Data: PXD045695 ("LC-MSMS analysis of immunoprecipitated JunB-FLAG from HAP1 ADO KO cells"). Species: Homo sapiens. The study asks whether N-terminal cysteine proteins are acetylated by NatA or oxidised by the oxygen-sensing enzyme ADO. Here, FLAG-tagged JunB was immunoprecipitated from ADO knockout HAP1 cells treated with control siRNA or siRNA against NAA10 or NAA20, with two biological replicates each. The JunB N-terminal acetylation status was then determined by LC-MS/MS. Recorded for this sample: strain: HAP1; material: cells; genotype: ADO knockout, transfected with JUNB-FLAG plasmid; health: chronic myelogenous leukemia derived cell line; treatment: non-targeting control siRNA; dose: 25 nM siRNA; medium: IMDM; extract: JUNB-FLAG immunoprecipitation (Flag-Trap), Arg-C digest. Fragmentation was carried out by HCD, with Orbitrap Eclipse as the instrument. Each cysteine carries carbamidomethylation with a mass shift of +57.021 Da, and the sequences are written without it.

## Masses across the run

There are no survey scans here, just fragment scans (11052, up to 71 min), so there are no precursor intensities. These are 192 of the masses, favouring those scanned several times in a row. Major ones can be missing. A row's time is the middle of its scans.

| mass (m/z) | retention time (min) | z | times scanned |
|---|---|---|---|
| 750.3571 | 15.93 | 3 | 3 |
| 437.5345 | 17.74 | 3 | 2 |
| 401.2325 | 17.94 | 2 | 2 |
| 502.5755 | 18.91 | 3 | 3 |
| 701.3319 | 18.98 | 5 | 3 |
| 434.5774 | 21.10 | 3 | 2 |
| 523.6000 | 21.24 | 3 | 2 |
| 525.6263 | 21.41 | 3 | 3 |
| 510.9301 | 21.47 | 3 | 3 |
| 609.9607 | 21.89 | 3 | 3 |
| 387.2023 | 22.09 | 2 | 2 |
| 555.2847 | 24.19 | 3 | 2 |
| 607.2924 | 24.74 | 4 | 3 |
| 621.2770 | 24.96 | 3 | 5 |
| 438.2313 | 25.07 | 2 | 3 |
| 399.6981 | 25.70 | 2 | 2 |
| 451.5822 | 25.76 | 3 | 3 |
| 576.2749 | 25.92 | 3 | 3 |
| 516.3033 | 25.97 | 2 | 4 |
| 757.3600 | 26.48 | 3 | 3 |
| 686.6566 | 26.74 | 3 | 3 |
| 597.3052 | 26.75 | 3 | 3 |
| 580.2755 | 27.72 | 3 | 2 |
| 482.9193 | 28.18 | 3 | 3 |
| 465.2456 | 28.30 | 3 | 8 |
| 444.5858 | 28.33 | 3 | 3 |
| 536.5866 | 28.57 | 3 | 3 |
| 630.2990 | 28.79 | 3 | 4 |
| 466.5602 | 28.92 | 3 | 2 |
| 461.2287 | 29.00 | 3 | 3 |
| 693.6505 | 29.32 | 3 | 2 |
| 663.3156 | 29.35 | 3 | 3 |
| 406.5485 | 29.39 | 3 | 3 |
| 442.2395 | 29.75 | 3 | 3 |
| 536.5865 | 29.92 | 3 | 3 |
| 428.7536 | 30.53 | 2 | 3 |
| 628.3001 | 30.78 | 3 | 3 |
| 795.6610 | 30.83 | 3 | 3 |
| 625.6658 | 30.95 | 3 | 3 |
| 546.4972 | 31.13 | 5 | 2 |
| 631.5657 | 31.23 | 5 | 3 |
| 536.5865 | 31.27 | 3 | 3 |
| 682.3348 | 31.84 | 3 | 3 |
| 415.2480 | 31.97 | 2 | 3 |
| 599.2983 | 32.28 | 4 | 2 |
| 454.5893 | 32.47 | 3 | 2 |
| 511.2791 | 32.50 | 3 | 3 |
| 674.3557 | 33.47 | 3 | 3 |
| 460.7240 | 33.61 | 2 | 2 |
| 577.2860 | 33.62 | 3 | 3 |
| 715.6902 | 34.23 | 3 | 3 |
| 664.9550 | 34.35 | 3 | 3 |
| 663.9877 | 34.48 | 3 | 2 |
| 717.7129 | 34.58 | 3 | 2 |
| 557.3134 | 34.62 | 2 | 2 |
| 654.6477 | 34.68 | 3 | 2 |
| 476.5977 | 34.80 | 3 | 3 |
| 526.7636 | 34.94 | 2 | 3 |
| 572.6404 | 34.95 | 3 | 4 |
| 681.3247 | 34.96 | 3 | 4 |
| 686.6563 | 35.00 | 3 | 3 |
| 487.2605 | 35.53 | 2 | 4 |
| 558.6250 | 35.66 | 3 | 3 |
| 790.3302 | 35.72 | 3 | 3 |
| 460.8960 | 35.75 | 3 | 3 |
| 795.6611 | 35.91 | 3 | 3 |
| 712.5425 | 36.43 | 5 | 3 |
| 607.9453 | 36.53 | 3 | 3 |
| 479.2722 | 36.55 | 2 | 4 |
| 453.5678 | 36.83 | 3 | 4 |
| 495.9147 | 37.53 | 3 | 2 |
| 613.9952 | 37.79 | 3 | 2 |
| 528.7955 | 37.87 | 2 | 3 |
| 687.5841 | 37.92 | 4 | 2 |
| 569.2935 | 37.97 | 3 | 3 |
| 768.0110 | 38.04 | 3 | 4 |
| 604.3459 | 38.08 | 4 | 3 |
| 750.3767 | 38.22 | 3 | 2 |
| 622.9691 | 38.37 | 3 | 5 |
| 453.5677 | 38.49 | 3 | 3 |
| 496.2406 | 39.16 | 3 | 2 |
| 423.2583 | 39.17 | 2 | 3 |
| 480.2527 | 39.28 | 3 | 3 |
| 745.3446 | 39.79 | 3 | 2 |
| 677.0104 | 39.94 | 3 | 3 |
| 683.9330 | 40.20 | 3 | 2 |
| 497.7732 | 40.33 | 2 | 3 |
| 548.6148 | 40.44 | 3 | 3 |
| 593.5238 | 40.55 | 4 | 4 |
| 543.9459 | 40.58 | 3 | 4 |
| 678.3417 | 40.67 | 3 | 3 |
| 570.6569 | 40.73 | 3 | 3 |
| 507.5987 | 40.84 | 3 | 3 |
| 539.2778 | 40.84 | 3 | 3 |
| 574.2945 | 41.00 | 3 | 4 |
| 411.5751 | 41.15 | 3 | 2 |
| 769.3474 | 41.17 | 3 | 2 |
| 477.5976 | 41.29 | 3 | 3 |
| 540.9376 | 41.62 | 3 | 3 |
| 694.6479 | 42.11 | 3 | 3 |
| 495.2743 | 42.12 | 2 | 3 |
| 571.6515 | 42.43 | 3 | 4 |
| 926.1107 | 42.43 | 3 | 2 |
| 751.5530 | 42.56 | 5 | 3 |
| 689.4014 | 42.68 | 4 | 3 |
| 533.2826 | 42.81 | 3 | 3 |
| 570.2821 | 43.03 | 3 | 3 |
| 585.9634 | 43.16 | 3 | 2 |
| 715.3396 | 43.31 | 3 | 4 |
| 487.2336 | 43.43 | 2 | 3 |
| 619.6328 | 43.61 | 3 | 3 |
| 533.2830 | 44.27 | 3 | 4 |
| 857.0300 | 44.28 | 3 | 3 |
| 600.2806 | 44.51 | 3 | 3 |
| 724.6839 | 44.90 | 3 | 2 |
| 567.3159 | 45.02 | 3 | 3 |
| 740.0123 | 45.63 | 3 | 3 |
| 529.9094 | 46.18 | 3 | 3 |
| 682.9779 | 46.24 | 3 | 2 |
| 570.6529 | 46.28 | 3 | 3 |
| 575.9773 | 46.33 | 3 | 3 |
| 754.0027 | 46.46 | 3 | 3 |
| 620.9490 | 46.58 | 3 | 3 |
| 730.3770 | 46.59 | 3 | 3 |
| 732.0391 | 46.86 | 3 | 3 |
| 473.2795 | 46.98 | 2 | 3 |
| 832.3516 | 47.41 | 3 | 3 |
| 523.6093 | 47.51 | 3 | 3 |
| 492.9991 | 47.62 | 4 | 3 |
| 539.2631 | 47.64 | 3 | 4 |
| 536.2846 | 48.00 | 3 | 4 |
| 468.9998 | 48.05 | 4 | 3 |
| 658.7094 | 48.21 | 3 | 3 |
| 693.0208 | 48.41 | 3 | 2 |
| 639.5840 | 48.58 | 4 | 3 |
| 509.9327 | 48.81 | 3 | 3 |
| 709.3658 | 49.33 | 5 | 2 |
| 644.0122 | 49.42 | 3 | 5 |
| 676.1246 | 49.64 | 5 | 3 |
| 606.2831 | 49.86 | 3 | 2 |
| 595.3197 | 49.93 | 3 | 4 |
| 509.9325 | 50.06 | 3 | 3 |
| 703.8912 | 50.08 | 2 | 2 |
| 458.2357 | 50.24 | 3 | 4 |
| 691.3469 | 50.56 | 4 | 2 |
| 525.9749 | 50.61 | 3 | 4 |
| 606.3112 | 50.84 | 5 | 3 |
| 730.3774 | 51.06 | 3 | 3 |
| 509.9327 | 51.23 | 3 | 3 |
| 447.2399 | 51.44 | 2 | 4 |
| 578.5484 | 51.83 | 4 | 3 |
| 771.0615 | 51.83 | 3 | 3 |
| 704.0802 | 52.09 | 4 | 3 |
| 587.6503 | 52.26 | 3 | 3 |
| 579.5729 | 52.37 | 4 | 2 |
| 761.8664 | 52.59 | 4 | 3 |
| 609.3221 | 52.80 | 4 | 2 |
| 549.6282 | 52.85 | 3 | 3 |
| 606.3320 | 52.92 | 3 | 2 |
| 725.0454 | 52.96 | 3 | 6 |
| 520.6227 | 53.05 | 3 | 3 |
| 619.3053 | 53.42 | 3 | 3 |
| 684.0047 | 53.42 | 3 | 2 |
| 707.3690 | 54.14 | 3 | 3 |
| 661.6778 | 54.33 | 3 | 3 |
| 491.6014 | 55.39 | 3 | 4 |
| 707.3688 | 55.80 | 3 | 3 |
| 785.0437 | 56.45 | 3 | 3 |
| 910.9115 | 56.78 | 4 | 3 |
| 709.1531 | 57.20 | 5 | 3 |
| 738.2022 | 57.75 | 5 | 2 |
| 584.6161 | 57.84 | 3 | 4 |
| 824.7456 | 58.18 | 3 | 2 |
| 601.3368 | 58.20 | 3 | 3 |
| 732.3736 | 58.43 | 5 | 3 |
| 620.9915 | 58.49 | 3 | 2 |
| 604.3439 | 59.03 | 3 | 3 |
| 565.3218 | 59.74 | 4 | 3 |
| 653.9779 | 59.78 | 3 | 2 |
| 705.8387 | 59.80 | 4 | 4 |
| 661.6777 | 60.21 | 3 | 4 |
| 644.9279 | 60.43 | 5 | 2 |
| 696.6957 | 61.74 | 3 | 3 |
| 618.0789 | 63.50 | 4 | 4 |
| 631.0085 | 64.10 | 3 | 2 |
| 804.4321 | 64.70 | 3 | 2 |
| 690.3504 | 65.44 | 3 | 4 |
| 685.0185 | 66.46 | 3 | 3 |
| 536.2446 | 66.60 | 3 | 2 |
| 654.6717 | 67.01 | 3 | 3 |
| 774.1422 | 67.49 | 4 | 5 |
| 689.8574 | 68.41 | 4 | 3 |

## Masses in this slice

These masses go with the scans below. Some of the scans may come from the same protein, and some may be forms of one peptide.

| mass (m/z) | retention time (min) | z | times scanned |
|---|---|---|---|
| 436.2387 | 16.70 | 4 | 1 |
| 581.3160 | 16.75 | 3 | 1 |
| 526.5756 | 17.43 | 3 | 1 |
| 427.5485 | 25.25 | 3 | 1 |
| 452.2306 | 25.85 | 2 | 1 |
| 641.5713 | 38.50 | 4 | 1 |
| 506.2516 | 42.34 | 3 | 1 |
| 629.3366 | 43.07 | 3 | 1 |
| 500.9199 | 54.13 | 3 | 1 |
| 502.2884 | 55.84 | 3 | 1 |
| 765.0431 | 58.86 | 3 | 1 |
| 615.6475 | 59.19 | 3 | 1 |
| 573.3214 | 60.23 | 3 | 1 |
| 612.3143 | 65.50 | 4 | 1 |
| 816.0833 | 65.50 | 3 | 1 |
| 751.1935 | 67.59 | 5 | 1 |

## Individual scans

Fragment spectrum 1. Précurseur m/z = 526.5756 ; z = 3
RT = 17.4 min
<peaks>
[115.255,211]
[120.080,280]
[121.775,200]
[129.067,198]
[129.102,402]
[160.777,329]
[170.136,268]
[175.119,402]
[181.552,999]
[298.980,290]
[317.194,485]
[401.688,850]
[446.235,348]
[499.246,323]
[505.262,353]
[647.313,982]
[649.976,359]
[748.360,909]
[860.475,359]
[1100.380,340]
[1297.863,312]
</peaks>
Labelled peaks: 175.119 y1, 317.194 y3, 446.235 y4, 647.313 y6, 748.360 y7, 129.067 b2, 120.080 immonium F
Top candidate: AGEKHCFTSNEAAR, probability 90%
From: tRNA (guanine(6)-N(2))-methyltransferase THUMP3 (THUMPD3, Q9BV44)

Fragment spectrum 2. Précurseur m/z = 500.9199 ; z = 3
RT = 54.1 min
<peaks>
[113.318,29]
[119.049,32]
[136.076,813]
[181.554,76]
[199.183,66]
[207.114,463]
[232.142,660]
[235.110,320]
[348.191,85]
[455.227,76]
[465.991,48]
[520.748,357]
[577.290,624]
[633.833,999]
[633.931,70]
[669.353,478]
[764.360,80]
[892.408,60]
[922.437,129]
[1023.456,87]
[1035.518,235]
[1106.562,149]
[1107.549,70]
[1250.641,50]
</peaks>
Labelled peaks: 232.142 y2, 455.227 y7^2, 520.748 y8^2, 577.290 y9^2, 633.833 y10^2, 669.353 y11^2, 235.110 b2, 348.191 b3, 764.360 y6-NH3, 1023.456 y8-NH3, 207.114 a2, 136.076 immonium Y
Top candidate: YAILMQMRFDGR, probability 99%
From: U8 snoRNA-decapping enzyme (NUDT16, Q96DE0)

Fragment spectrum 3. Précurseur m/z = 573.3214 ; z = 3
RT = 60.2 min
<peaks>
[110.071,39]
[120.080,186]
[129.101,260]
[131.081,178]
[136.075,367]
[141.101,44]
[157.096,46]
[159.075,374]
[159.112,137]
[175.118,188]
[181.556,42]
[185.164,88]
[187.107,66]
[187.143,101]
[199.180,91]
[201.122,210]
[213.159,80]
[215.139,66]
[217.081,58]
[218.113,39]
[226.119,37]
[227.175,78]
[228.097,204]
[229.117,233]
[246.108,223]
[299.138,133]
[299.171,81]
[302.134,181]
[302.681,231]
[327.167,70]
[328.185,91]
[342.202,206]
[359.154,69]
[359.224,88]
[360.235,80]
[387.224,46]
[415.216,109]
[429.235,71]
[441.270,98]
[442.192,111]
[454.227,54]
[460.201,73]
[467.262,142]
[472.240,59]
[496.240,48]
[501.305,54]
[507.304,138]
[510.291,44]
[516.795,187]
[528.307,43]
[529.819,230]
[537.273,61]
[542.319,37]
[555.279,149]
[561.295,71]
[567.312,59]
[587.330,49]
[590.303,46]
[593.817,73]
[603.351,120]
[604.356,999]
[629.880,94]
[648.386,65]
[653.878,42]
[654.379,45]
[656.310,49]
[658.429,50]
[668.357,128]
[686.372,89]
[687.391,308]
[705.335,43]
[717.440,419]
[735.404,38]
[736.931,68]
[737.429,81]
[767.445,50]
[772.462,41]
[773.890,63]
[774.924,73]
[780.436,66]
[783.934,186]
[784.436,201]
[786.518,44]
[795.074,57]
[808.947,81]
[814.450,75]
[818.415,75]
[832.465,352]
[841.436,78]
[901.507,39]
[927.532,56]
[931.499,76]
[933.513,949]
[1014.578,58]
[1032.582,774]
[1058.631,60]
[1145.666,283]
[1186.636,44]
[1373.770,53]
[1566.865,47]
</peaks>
Labelled peaks: 175.118 y1, 360.235 y3, 507.304 y4, 604.356 y5, 302.681 y5^2, 717.440 y6, 359.224 y6^2, 832.465 y7, 933.513 y8, 467.262 y8^2, 1032.582 y9, 516.795 y9^2, 1145.666 y10, 629.880 y11^2, 1373.770 y12, 687.391 y12^2, 736.931 y13^2, 780.436 y14^2, 808.947 y15^2, 159.075 b2, 246.108 b3, 460.201 b5, 686.372 b7, 587.330 y5-NH3, 814.450 y7-H2O, 1014.578 y9-H2O, 228.097 b3-H2O, 327.167 b4-H2O, 442.192 b5-H2O, 555.279 b6-H2O, 668.357 b7-H2O, 131.081 a2, 218.113 a3, 567.312 p-H2O^3, 159.112 internal SV-CO, 185.164 internal IV-CO, 187.107 internal SV, 199.180 internal II-CO, 201.122 internal VT, 213.159 internal IV, 217.081 internal TD, 227.175 internal II, 229.117 internal DI, 302.134 internal SVD, 328.185 internal VDI, 342.202 internal DII, 359.154 internal GSVD, 415.216 internal SVDI, 429.235 internal IVTD, 441.270 internal VDII, 120.080 immonium F, 737.429 y13^2+i
Top candidate: TGSVDIIVTDLPFGKR, probability 99%
From: tRNA (guanine(6)-N(2))-methyltransferase THUMP3 (THUMPD3, Q9BV44)

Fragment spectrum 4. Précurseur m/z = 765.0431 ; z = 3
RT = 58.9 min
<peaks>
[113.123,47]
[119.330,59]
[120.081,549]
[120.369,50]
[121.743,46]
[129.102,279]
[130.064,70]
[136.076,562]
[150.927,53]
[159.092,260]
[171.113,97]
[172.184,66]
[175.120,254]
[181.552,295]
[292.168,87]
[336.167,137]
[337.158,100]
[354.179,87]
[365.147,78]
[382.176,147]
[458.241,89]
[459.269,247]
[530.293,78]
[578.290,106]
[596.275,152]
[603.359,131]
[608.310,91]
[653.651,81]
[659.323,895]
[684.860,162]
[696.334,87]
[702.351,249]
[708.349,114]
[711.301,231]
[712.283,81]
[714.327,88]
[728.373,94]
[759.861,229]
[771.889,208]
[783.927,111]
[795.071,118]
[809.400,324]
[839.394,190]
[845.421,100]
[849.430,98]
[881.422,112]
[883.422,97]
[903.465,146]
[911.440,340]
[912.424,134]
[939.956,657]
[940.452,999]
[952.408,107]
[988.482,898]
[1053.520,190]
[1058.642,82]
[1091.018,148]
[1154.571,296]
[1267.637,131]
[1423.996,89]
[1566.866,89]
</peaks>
Labelled peaks: 175.120 y1, 459.269 y4, 903.465 y8, 702.351 y12^2, 759.861 y13^2, 809.400 y14^2, 911.440 y16^2, 939.956 y17^2, 988.482 y18^2, 659.323 y18^3, 708.349 y19^3, 171.113 b2, 458.241 internal PGGFV, 120.081 immonium F, 940.452 y17^2+i
Top candidate: LGFPGGFVDTQDRSLEDGLNR, probability 99%
From: U8 snoRNA-decapping enzyme (NUDT16, Q96DE0)

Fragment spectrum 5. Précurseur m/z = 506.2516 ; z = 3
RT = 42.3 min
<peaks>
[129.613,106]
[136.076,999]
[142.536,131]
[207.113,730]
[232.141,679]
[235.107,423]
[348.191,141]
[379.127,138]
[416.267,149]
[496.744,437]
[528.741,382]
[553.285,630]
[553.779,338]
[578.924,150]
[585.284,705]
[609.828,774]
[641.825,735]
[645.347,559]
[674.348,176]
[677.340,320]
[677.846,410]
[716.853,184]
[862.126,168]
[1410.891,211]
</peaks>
Compared with scan 2, the neutral mass is about 16.00 Da heavier. Recurring here: that scan's b2, b3 and y2. Moved by the same mass, divided by the ion's charge: scan 2's y8^2 to 528.741, y9^2 to 585.284, y10^2 to 641.825, y11^2 to 677.340.
Labelled peaks: 232.141 y2, 528.741 y8^2, 585.284 y9^2, 641.825 y10^2, 677.340 y11^2, 235.107 b2, 348.191 b3, 496.744 y8-CH4SO^2, 553.285 y9-CH4SO^2, 609.828 y10-CH4SO^2, 645.347 y11-CH4SO^2, 207.113 a2, 136.076 immonium Y, 677.846 y11^2+i
Top candidate: YAILM[Oxidation]QMRFDGR, probability 50% or YAILMQM[Oxidation]RFDGR, probability 35%
The doubt is over which residue is modified.
From: U8 snoRNA-decapping enzyme (NUDT16, Q96DE0)

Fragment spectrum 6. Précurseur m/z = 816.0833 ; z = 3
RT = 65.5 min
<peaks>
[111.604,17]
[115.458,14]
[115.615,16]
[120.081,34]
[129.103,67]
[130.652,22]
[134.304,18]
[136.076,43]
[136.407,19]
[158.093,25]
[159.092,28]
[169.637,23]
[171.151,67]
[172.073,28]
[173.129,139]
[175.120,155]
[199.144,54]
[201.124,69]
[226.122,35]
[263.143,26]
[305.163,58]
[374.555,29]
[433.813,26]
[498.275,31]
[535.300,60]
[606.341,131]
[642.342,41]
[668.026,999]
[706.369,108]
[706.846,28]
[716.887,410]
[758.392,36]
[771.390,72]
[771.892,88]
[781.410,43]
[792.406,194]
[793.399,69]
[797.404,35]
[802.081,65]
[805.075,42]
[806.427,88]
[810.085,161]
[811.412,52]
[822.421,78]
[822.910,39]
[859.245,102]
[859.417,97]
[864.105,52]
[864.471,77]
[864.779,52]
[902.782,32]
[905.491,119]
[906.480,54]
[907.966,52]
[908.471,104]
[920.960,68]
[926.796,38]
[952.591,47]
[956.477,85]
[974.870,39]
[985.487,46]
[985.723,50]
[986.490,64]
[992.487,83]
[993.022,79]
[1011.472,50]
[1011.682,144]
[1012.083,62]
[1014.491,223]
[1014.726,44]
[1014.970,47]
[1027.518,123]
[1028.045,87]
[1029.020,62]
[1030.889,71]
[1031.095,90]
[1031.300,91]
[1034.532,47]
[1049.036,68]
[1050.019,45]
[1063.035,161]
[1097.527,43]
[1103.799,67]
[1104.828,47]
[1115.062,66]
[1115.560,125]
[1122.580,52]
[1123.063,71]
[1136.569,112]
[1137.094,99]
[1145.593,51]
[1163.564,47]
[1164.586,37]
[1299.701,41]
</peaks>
Labelled peaks: 175.120 y1, 535.300 y5, 606.341 y6, 792.406 y8, 905.491 y9, 1034.532 y10, 1163.564 y11, 716.887 y13^2, 781.410 y14^2, 706.369 y19^3, 201.124 b2, 1014.491 b9, 642.342 b11^2, 771.390 b13^2, 920.960 b16^2, 956.477 b17^2, 1027.518 b19^2, 1063.035 b20^2, 1136.569 b21^2, 158.093 y1-NH3, 305.163 y2-NH3, 907.966 y16-NH3^2, 993.022 y18-NH3^2, 1115.062 y20-NH3^2, 173.129 a2, 986.490 a9, 810.085 p-H2O^3, 120.081 immonium F, 771.892 b13^2+i, 908.471 y16-NH3^2+i, 1115.560 y20-NH3^2+i
Top candidate: SLEDGLNRELREELGEAAAAFR, probability 99%
From: U8 snoRNA-decapping enzyme (NUDT16, Q96DE0)

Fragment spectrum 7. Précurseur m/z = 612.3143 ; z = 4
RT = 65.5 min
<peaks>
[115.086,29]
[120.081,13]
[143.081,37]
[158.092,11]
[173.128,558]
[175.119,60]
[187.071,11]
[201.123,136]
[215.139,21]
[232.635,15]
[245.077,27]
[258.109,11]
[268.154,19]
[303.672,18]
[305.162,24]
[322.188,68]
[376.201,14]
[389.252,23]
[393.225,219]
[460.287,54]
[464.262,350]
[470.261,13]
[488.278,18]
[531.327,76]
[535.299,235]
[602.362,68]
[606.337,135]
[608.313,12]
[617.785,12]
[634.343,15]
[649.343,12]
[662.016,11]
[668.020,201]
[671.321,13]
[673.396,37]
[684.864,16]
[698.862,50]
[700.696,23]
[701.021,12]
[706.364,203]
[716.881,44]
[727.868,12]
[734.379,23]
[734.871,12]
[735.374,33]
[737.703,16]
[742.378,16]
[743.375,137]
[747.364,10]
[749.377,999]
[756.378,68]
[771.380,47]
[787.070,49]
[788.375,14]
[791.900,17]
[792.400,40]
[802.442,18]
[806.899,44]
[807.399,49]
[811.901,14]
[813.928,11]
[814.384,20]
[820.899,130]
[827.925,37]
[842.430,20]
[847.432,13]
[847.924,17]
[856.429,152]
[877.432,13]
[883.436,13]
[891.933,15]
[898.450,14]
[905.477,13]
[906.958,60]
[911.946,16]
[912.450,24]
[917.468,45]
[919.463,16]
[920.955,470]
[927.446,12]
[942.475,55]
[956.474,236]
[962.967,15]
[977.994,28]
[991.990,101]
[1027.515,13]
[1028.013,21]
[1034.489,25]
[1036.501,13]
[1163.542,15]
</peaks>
The same neutral mass as scan 6, at another charge and at about the same time. The peaks in common include that scan's b19^2, y1, y5, y6, y8, y9, y13^2 and y19^3.
Labelled peaks: 175.119 y1, 322.188 y2, 393.225 y3, 464.262 y4, 232.635 y4^2, 535.299 y5, 268.154 y5^2, 606.337 y6, 303.672 y6^2, 735.374 y7, 792.400 y8, 905.477 y9, 716.881 y13^2, 668.020 y18^3, 706.364 y19^3, 749.377 y20^3, 787.070 y21^3, 201.123 b2, 771.380 b13^2, 827.925 b14^2, 856.429 b15^2, 920.955 b16^2, 956.474 b17^2, 991.990 b18^2, 1027.515 b19^2, 158.092 y1-NH3, 305.162 y2-NH3, 376.201 y3-NH3, 847.432 b15-H2O^2, 847.924 b15-NH3^2, 911.946 b16-H2O^2, 912.450 b16-NH3^2, 173.128 a2, 115.086 internal AA-CO, 143.081 internal AA, 187.071 internal GE, 245.077 internal ED, 258.109 internal GEA, 120.081 immonium F, 1028.013 b19^2+i
Top candidate: SLEDGLNRELREELGEAAAAFR, probability 99%
From: U8 snoRNA-decapping enzyme (NUDT16, Q96DE0)

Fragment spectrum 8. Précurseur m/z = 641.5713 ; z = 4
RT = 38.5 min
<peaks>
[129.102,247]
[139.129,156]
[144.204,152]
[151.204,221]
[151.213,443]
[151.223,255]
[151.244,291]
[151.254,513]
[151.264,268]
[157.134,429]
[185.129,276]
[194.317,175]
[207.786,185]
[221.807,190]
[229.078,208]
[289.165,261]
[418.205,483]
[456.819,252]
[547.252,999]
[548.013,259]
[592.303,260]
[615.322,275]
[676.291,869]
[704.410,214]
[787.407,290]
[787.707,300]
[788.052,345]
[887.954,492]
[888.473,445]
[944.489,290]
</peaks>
Labelled peaks: 289.165 y2, 418.205 y3, 547.252 y4, 676.291 y5, 185.129 b2, 887.954 b15^2, 592.303 b15^3, 944.489 b16^2, 157.134 a2
Top candidate: ALEEKNKNFQKELSDLEEENR, probability 90%
From: Cytospin-B (SPECC1, Q5M775)

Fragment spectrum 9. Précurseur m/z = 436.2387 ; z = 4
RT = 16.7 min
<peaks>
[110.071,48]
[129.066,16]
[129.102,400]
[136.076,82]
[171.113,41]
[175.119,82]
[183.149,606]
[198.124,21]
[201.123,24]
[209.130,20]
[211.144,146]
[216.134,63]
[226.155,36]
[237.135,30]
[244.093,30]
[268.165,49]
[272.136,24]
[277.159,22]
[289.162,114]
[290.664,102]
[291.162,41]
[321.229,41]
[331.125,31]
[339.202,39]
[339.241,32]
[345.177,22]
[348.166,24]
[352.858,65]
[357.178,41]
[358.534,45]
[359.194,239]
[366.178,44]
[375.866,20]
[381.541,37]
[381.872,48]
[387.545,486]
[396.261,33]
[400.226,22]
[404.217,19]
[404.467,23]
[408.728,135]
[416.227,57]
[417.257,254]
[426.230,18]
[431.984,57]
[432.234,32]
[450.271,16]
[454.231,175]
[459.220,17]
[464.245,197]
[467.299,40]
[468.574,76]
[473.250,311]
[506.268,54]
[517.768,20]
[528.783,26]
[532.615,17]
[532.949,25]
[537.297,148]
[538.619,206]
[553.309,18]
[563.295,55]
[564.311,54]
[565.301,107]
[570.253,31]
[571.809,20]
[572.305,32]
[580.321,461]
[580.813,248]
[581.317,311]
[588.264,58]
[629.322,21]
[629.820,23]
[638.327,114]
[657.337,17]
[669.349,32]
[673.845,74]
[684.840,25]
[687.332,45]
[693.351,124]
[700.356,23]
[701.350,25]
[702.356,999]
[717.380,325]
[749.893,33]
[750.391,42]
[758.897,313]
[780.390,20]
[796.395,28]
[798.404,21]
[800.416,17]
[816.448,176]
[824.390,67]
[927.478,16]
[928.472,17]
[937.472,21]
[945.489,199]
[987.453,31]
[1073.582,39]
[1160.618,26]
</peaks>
Labelled peaks: 175.119 y1, 289.162 y2, 417.257 y3, 209.130 y3^2, 580.321 y4, 290.664 y4^2, 717.380 y5, 359.194 y5^2, 816.448 y6, 408.728 y6^2, 945.489 y7, 473.250 y7^2, 1073.582 y8, 537.297 y8^2, 358.534 y8^3, 1160.618 y9, 580.813 y9^2, 387.545 y9^3, 638.327 y10^2, 673.845 y11^2, 702.356 y12^2, 468.574 y12^3, 758.897 y13^2, 506.268 y13^3, 538.619 y14^3, 404.217 y14^4, 226.155 b2, 339.241 b3, 396.261 b4, 467.299 b5, 272.136 y2-NH3, 400.226 y3-NH3, 563.295 y4-NH3, 700.356 y5-NH3, 927.478 y7-H2O, 928.472 y7-NH3, 464.245 y7-H2O^2, 528.783 y8-NH3^2, 571.809 y9-H2O^2, 572.305 y9-NH3^2, 629.322 y10-H2O^2, 629.820 y10-NH3^2, 693.351 y12-H2O^2, 749.893 y13-H2O^2, 750.391 y13-NH3^2, 321.229 b3-H2O, 450.271 b5-NH3, 564.311 b6-H2O, 565.301 b6-NH3, 431.984 p-NH3^4, 581.317 p^3, 129.066 internal GA, 171.113 internal IG, 183.149 internal PI-CO, 198.124 internal SK-H2O, 211.144 internal PI, 216.134 internal SK, 237.135 internal VH, 244.093 internal GAD, 268.165 internal PIG, 331.125 internal GADS, 339.202 internal PIGA, 345.177 internal SKE, 348.166 internal EVH-H2O, 357.178 internal IGAD, 366.178 internal EVH, 454.231 internal PIGAD, 110.071 immonium H, 136.076 immonium Y, 404.467 y14^4+i, 432.234 p-NH3^4+i
Top candidate: KPIGADSKEVHYKNR, probability 99%
From: Four and a half LIM domains protein 1 (FHL1, Q13642)

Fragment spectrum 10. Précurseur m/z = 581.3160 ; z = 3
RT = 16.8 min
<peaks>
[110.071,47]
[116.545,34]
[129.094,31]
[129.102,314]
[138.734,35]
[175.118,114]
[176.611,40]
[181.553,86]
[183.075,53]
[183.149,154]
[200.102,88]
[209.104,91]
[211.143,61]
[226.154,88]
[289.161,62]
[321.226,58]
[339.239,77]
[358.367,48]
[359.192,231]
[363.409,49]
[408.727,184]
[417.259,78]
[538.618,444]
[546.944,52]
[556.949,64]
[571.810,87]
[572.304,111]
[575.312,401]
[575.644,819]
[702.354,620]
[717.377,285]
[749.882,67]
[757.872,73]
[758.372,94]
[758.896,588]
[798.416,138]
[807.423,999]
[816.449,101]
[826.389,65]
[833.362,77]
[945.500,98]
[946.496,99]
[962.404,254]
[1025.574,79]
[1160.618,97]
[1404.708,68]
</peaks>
The same neutral mass as scan 9, in a different charge state and at about the same time. Shared peaks include scan 9's y5^2, y6, y6^2, y7, y9, y12^2, y13^2 and y14^3.
Labelled peaks: 175.118 y1, 289.161 y2, 417.259 y3, 717.377 y5, 359.192 y5^2, 816.449 y6, 408.727 y6^2, 945.500 y7, 1160.618 y9, 702.354 y12^2, 758.896 y13^2, 807.423 y14^2, 538.618 y14^3, 226.154 b2, 339.239 b3, 1025.574 b10, 571.810 y9-H2O^2, 572.304 y9-NH3^2, 749.882 y13-H2O^2, 798.416 y14-H2O^2, 321.226 b3-H2O, 575.312 p-H2O^3, 575.644 p-NH3^3, 183.149 internal PI-CO, 211.143 internal PI, 110.071 immonium H, 946.496 y7+i
Top candidate: KPIGADSKEVHYKNR, probability 99%
From: Four and a half LIM domains protein 1 (FHL1, Q13642)

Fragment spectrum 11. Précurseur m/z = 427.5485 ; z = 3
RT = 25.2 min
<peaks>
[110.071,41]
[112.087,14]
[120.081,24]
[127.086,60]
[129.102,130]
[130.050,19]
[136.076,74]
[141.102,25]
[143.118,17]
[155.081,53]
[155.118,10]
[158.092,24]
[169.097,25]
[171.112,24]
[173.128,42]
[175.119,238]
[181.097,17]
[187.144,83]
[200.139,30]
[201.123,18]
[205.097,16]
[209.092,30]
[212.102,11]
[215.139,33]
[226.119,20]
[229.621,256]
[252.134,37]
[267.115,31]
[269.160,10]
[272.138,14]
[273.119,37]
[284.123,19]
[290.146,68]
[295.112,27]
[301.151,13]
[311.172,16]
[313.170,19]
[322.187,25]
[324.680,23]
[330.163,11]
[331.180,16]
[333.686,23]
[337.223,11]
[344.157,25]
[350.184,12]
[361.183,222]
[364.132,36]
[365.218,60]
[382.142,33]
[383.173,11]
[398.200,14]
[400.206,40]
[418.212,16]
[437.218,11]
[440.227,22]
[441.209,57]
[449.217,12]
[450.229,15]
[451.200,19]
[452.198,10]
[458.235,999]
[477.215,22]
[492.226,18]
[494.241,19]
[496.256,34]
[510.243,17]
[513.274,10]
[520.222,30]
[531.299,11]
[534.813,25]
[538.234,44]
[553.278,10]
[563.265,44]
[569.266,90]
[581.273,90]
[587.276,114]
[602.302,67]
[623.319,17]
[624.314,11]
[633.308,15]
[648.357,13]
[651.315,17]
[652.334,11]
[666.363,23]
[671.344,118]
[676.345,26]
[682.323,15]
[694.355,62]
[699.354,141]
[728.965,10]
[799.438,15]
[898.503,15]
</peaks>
Labelled peaks: 175.119 y1, 290.146 y2, 361.183 y3, 181.097 y3^2, 458.235 y4, 229.621 y4^2, 587.276 y5, 200.139 b2, 331.180 b3, 494.241 b4, 581.273 b5, 694.355 b6, 496.256 b9^2, 158.092 y1-NH3, 272.138 y2-H2O, 273.119 y2-NH3, 344.157 y3-NH3, 440.227 y4-H2O, 441.209 y4-NH3, 569.266 y5-H2O, 313.170 b3-H2O, 477.215 b4-NH3, 563.265 b5-H2O, 676.345 b6-H2O, 553.278 a5, 666.363 a6, 141.102 internal PA-CO, 169.097 internal PA, 173.128 internal SI-CO, 201.123 internal SI, 267.115 internal MY-CO, 284.123 internal PAD, 295.112 internal MY, 330.163 internal SIE, 364.132 internal MYS-H2O, 382.142 internal MYS, 112.087 immonium R-NH3, 136.076 immonium Y
Top candidate: AKMYSIEPADR, probability 98%
From: Ubiquitin-like modifier-activating enzyme 6 (UBA6, A0AVT1)

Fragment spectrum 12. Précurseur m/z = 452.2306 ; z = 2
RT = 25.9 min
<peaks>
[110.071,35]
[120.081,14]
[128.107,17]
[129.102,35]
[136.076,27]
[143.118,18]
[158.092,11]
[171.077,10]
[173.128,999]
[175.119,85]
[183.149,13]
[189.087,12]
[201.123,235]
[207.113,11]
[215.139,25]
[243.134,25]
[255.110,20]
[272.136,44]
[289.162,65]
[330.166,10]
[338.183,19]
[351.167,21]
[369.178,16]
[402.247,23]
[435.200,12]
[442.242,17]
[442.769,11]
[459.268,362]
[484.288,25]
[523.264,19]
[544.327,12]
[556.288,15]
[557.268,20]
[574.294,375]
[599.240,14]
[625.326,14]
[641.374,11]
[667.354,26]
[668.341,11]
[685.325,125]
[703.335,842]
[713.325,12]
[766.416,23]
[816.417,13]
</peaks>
Labelled peaks: 175.119 y1, 289.162 y2, 402.247 y3, 459.268 y4, 574.294 y5, 703.335 y6, 816.417 y7, 201.123 b2, 330.166 b3, 158.092 y1-NH3, 272.136 y2-NH3, 442.242 y4-NH3, 556.288 y5-H2O, 557.268 y5-NH3, 685.325 y6-H2O, 173.128 a2, 215.139 internal LE-CO, 243.134 internal LE
Top candidate: SLEDGLNR, probability 99%
From: U8 snoRNA-decapping enzyme (NUDT16, Q96DE0) (or a close relative)

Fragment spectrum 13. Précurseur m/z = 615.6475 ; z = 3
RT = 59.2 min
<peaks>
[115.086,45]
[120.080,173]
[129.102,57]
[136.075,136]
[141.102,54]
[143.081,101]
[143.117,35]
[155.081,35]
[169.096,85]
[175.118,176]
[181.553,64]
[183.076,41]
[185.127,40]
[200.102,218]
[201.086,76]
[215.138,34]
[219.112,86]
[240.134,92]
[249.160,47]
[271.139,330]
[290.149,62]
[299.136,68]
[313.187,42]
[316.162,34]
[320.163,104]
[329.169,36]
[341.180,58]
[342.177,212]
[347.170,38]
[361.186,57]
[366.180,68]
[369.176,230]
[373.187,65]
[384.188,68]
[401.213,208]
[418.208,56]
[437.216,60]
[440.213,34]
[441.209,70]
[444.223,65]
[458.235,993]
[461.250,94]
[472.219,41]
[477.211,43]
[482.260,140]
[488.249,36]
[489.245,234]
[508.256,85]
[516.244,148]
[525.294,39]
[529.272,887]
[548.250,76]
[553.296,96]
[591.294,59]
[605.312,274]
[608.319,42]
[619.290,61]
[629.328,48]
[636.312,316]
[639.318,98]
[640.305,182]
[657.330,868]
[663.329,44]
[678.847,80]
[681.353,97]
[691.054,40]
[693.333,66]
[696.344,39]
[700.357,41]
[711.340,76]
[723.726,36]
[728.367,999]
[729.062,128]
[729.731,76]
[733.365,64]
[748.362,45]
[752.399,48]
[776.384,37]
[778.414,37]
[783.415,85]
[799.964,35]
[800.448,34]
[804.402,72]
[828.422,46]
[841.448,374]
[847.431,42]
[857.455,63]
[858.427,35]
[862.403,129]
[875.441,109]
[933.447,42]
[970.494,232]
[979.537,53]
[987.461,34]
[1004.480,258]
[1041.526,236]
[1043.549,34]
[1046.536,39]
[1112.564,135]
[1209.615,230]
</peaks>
Labelled peaks: 175.118 y1, 401.213 y3, 458.235 y4, 529.272 y5, 657.330 y6, 329.169 y6^2, 728.367 y7, 841.448 y8, 970.494 y9, 1041.526 y10, 1112.564 y11, 1209.615 y12, 605.312 y12^2, 678.847 y13^2, 143.081 b2, 271.139 b3, 342.177 b4, 489.245 b5, 636.312 b6, 733.365 b7, 804.402 b8, 875.441 b9, 1004.480 b10, 384.188 y3-NH3, 441.209 y4-NH3, 639.318 y6-H2O, 640.305 y6-NH3, 320.163 y6-H2O^2, 711.340 y7-NH3, 472.219 b5-NH3, 619.290 b6-NH3, 987.461 b10-NH3, 115.086 a2, 461.250 a5, 608.319 a6, 141.102 internal PA-CO, 155.081 internal GP, 169.096 internal PA, 183.076 internal AE-H2O, 185.127 internal LA, 200.102 internal AQ, 201.086 internal AE, 219.112 internal AF, 240.134 internal PAA, 313.187 internal LAQ, 316.162 internal FPA, 347.170 internal QAF, 366.180 internal AFF, 369.176 internal PAAE, 418.208 internal AQAF, 482.260 internal PAAEL, 553.296 internal PAAELA, 120.080 immonium F
Top candidate: AAQAFFPAAELAQAGPER, probability 99%
From: SCRIB overlapping open reading frame protein (SCRIB, C0HLS1)

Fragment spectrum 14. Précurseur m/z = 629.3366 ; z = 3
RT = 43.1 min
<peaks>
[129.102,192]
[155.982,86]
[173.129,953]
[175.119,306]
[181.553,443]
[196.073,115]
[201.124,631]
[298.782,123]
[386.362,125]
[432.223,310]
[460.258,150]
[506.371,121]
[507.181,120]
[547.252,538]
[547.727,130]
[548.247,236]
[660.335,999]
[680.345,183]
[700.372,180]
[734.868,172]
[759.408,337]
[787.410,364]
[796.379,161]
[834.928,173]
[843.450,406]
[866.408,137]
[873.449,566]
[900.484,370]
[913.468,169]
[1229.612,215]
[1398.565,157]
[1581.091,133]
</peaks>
Labelled peaks: 175.119 y1, 432.223 y3, 547.252 y4, 660.335 y5, 759.408 y6, 873.449 y7, 1229.612 y10, 843.450 y14^2, 201.124 b2, 900.484 b8, 734.868 y12-NH3^2, 834.928 y14-NH3^2, 173.129 a2
Top candidate: SLLSQKENINVLDQER, probability 99%
From: Serine/threonine-protein phosphatase 6 regulatory ankyrin repeat subunit C (ANKRD52, Q8NB46)

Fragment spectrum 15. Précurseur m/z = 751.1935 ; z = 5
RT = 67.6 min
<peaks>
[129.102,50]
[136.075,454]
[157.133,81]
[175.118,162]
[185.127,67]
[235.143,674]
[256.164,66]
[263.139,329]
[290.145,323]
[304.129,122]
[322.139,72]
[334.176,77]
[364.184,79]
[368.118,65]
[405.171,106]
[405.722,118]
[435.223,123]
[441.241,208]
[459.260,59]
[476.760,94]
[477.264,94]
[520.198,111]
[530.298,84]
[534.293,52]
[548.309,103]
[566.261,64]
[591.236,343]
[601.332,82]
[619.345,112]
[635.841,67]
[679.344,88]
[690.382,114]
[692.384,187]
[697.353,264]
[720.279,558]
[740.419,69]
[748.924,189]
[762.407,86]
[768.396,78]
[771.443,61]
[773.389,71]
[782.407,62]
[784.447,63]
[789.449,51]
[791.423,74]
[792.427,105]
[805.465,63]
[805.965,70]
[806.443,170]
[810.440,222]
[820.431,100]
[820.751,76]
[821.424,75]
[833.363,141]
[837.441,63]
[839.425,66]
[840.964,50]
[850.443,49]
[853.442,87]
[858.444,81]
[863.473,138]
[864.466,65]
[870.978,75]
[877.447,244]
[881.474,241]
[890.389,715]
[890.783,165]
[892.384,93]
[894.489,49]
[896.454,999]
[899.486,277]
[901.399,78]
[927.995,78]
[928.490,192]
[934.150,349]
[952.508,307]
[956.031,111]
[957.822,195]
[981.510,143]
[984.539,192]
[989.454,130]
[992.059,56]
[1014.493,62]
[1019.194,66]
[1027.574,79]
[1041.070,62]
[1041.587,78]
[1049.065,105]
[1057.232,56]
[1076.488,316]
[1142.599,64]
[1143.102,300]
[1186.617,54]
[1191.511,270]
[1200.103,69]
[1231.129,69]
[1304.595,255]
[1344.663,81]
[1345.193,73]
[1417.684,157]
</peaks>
Labelled peaks: 175.118 y1, 290.145 y2, 405.171 y3, 520.198 y4, 591.236 y5, 720.279 y6, 833.363 y7, 890.389 y8, 989.454 y9, 1076.488 y10, 1191.511 y11, 1304.595 y12, 1417.684 y13, 773.389 y14^2, 837.441 y15^2, 1143.102 y21^2, 762.407 y21^3, 1186.617 y22^2, 791.423 y22^3, 820.431 y23^3, 858.444 y24^3, 877.447 y25^3, 896.454 y26^3, 934.150 y27^3, 957.822 y28^3, 981.510 y29^3, 1019.194 y30^3, 263.139 b2, 334.176 b3, 697.353 b6, 810.440 b7, 881.474 b8, 952.508 b9, 566.261 b5-H2O, 679.344 b6-H2O, 792.427 b7-H2O, 863.473 b8-H2O, 235.143 a2, 157.133 internal LA-CO, 185.127 internal LA, 256.164 internal LAA, 304.129 internal ASY-H2O, 322.139 internal ASY, 364.184 internal SYL, 435.223 internal ASYL, 136.075 immonium Y
Top candidate: YVASYLLAALGGNSSPSAKDIKKILDSVGIEADDDR, probability 99%
From: Large ribosomal subunit protein P2 (RPLP2, P05387)

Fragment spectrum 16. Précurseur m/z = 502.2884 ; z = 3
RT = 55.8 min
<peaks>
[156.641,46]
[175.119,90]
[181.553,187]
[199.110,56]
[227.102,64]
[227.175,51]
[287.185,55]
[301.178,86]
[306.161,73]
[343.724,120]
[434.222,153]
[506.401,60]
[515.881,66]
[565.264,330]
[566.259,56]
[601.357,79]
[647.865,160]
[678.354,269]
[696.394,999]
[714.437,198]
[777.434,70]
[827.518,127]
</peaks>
Labelled peaks: 175.119 y1, 306.161 y2, 434.222 y3, 565.264 y4, 678.354 y5, 647.865 y10^2, 696.394 y11^2, 714.437 b6, 827.518 b7
Top candidate: IPLRYAILMQMR, probability 99%
From: U8 snoRNA-decapping enzyme (NUDT16, Q96DE0)

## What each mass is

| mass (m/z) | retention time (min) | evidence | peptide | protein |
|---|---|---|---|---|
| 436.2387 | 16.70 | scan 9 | KPIGADSKEVHYKNR | FHL1 |
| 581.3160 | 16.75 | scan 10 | KPIGADSKEVHYKNR | FHL1 |
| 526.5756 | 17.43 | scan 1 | AGEKHCFTSNEAAR | THUMPD3 |
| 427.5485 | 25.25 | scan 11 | AKMYSIEPADR | UBA6 |
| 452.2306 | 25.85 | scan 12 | SLEDGLNR | NUDT16 (or a close relative) |
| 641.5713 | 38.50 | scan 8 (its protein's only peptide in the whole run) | ALEEKNKNFQKELSDLEEENR | SPECC1 (rests on one peptide) |
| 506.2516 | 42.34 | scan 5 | YAILM[Oxidation]QMRFDGR (site uncertain) | NUDT16 |
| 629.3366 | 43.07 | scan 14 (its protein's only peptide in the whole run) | SLLSQKENINVLDQER | ANKRD52 (rests on one peptide) |
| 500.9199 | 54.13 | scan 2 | YAILMQMRFDGR | NUDT16 |
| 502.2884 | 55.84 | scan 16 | IPLRYAILMQMR | NUDT16 |
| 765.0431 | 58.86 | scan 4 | LGFPGGFVDTQDRSLEDGLNR | NUDT16 |
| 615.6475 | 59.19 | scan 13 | AAQAFFPAAELAQAGPER | SCRIB |
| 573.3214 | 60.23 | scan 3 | TGSVDIIVTDLPFGKR | THUMPD3 |
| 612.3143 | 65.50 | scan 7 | SLEDGLNRELREELGEAAAAFR | NUDT16 |
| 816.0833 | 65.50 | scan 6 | SLEDGLNRELREELGEAAAAFR | NUDT16 |
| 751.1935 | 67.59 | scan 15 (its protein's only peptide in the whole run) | YVASYLLAALGGNSSPSAKDIKKILDSVGIEADDDR | RPLP2 (rests on one peptide) |

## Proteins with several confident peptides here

- Scans 1 and 3: 2 peptides of tRNA (guanine(6)-N(2))-methyltransferase THUMP3 (THUMPD3, Q9BV44). These scans cover residues 234-247 and 397-412 of its 507 residues.
- Scans 2, 4, 5, 6, 7, 12 and 16: 5 peptides of U8 snoRNA-decapping enzyme (NUDT16, Q96DE0). These scans cover residues 39-89 of its 195 residues. 1 of the peptides could also come from a close relative.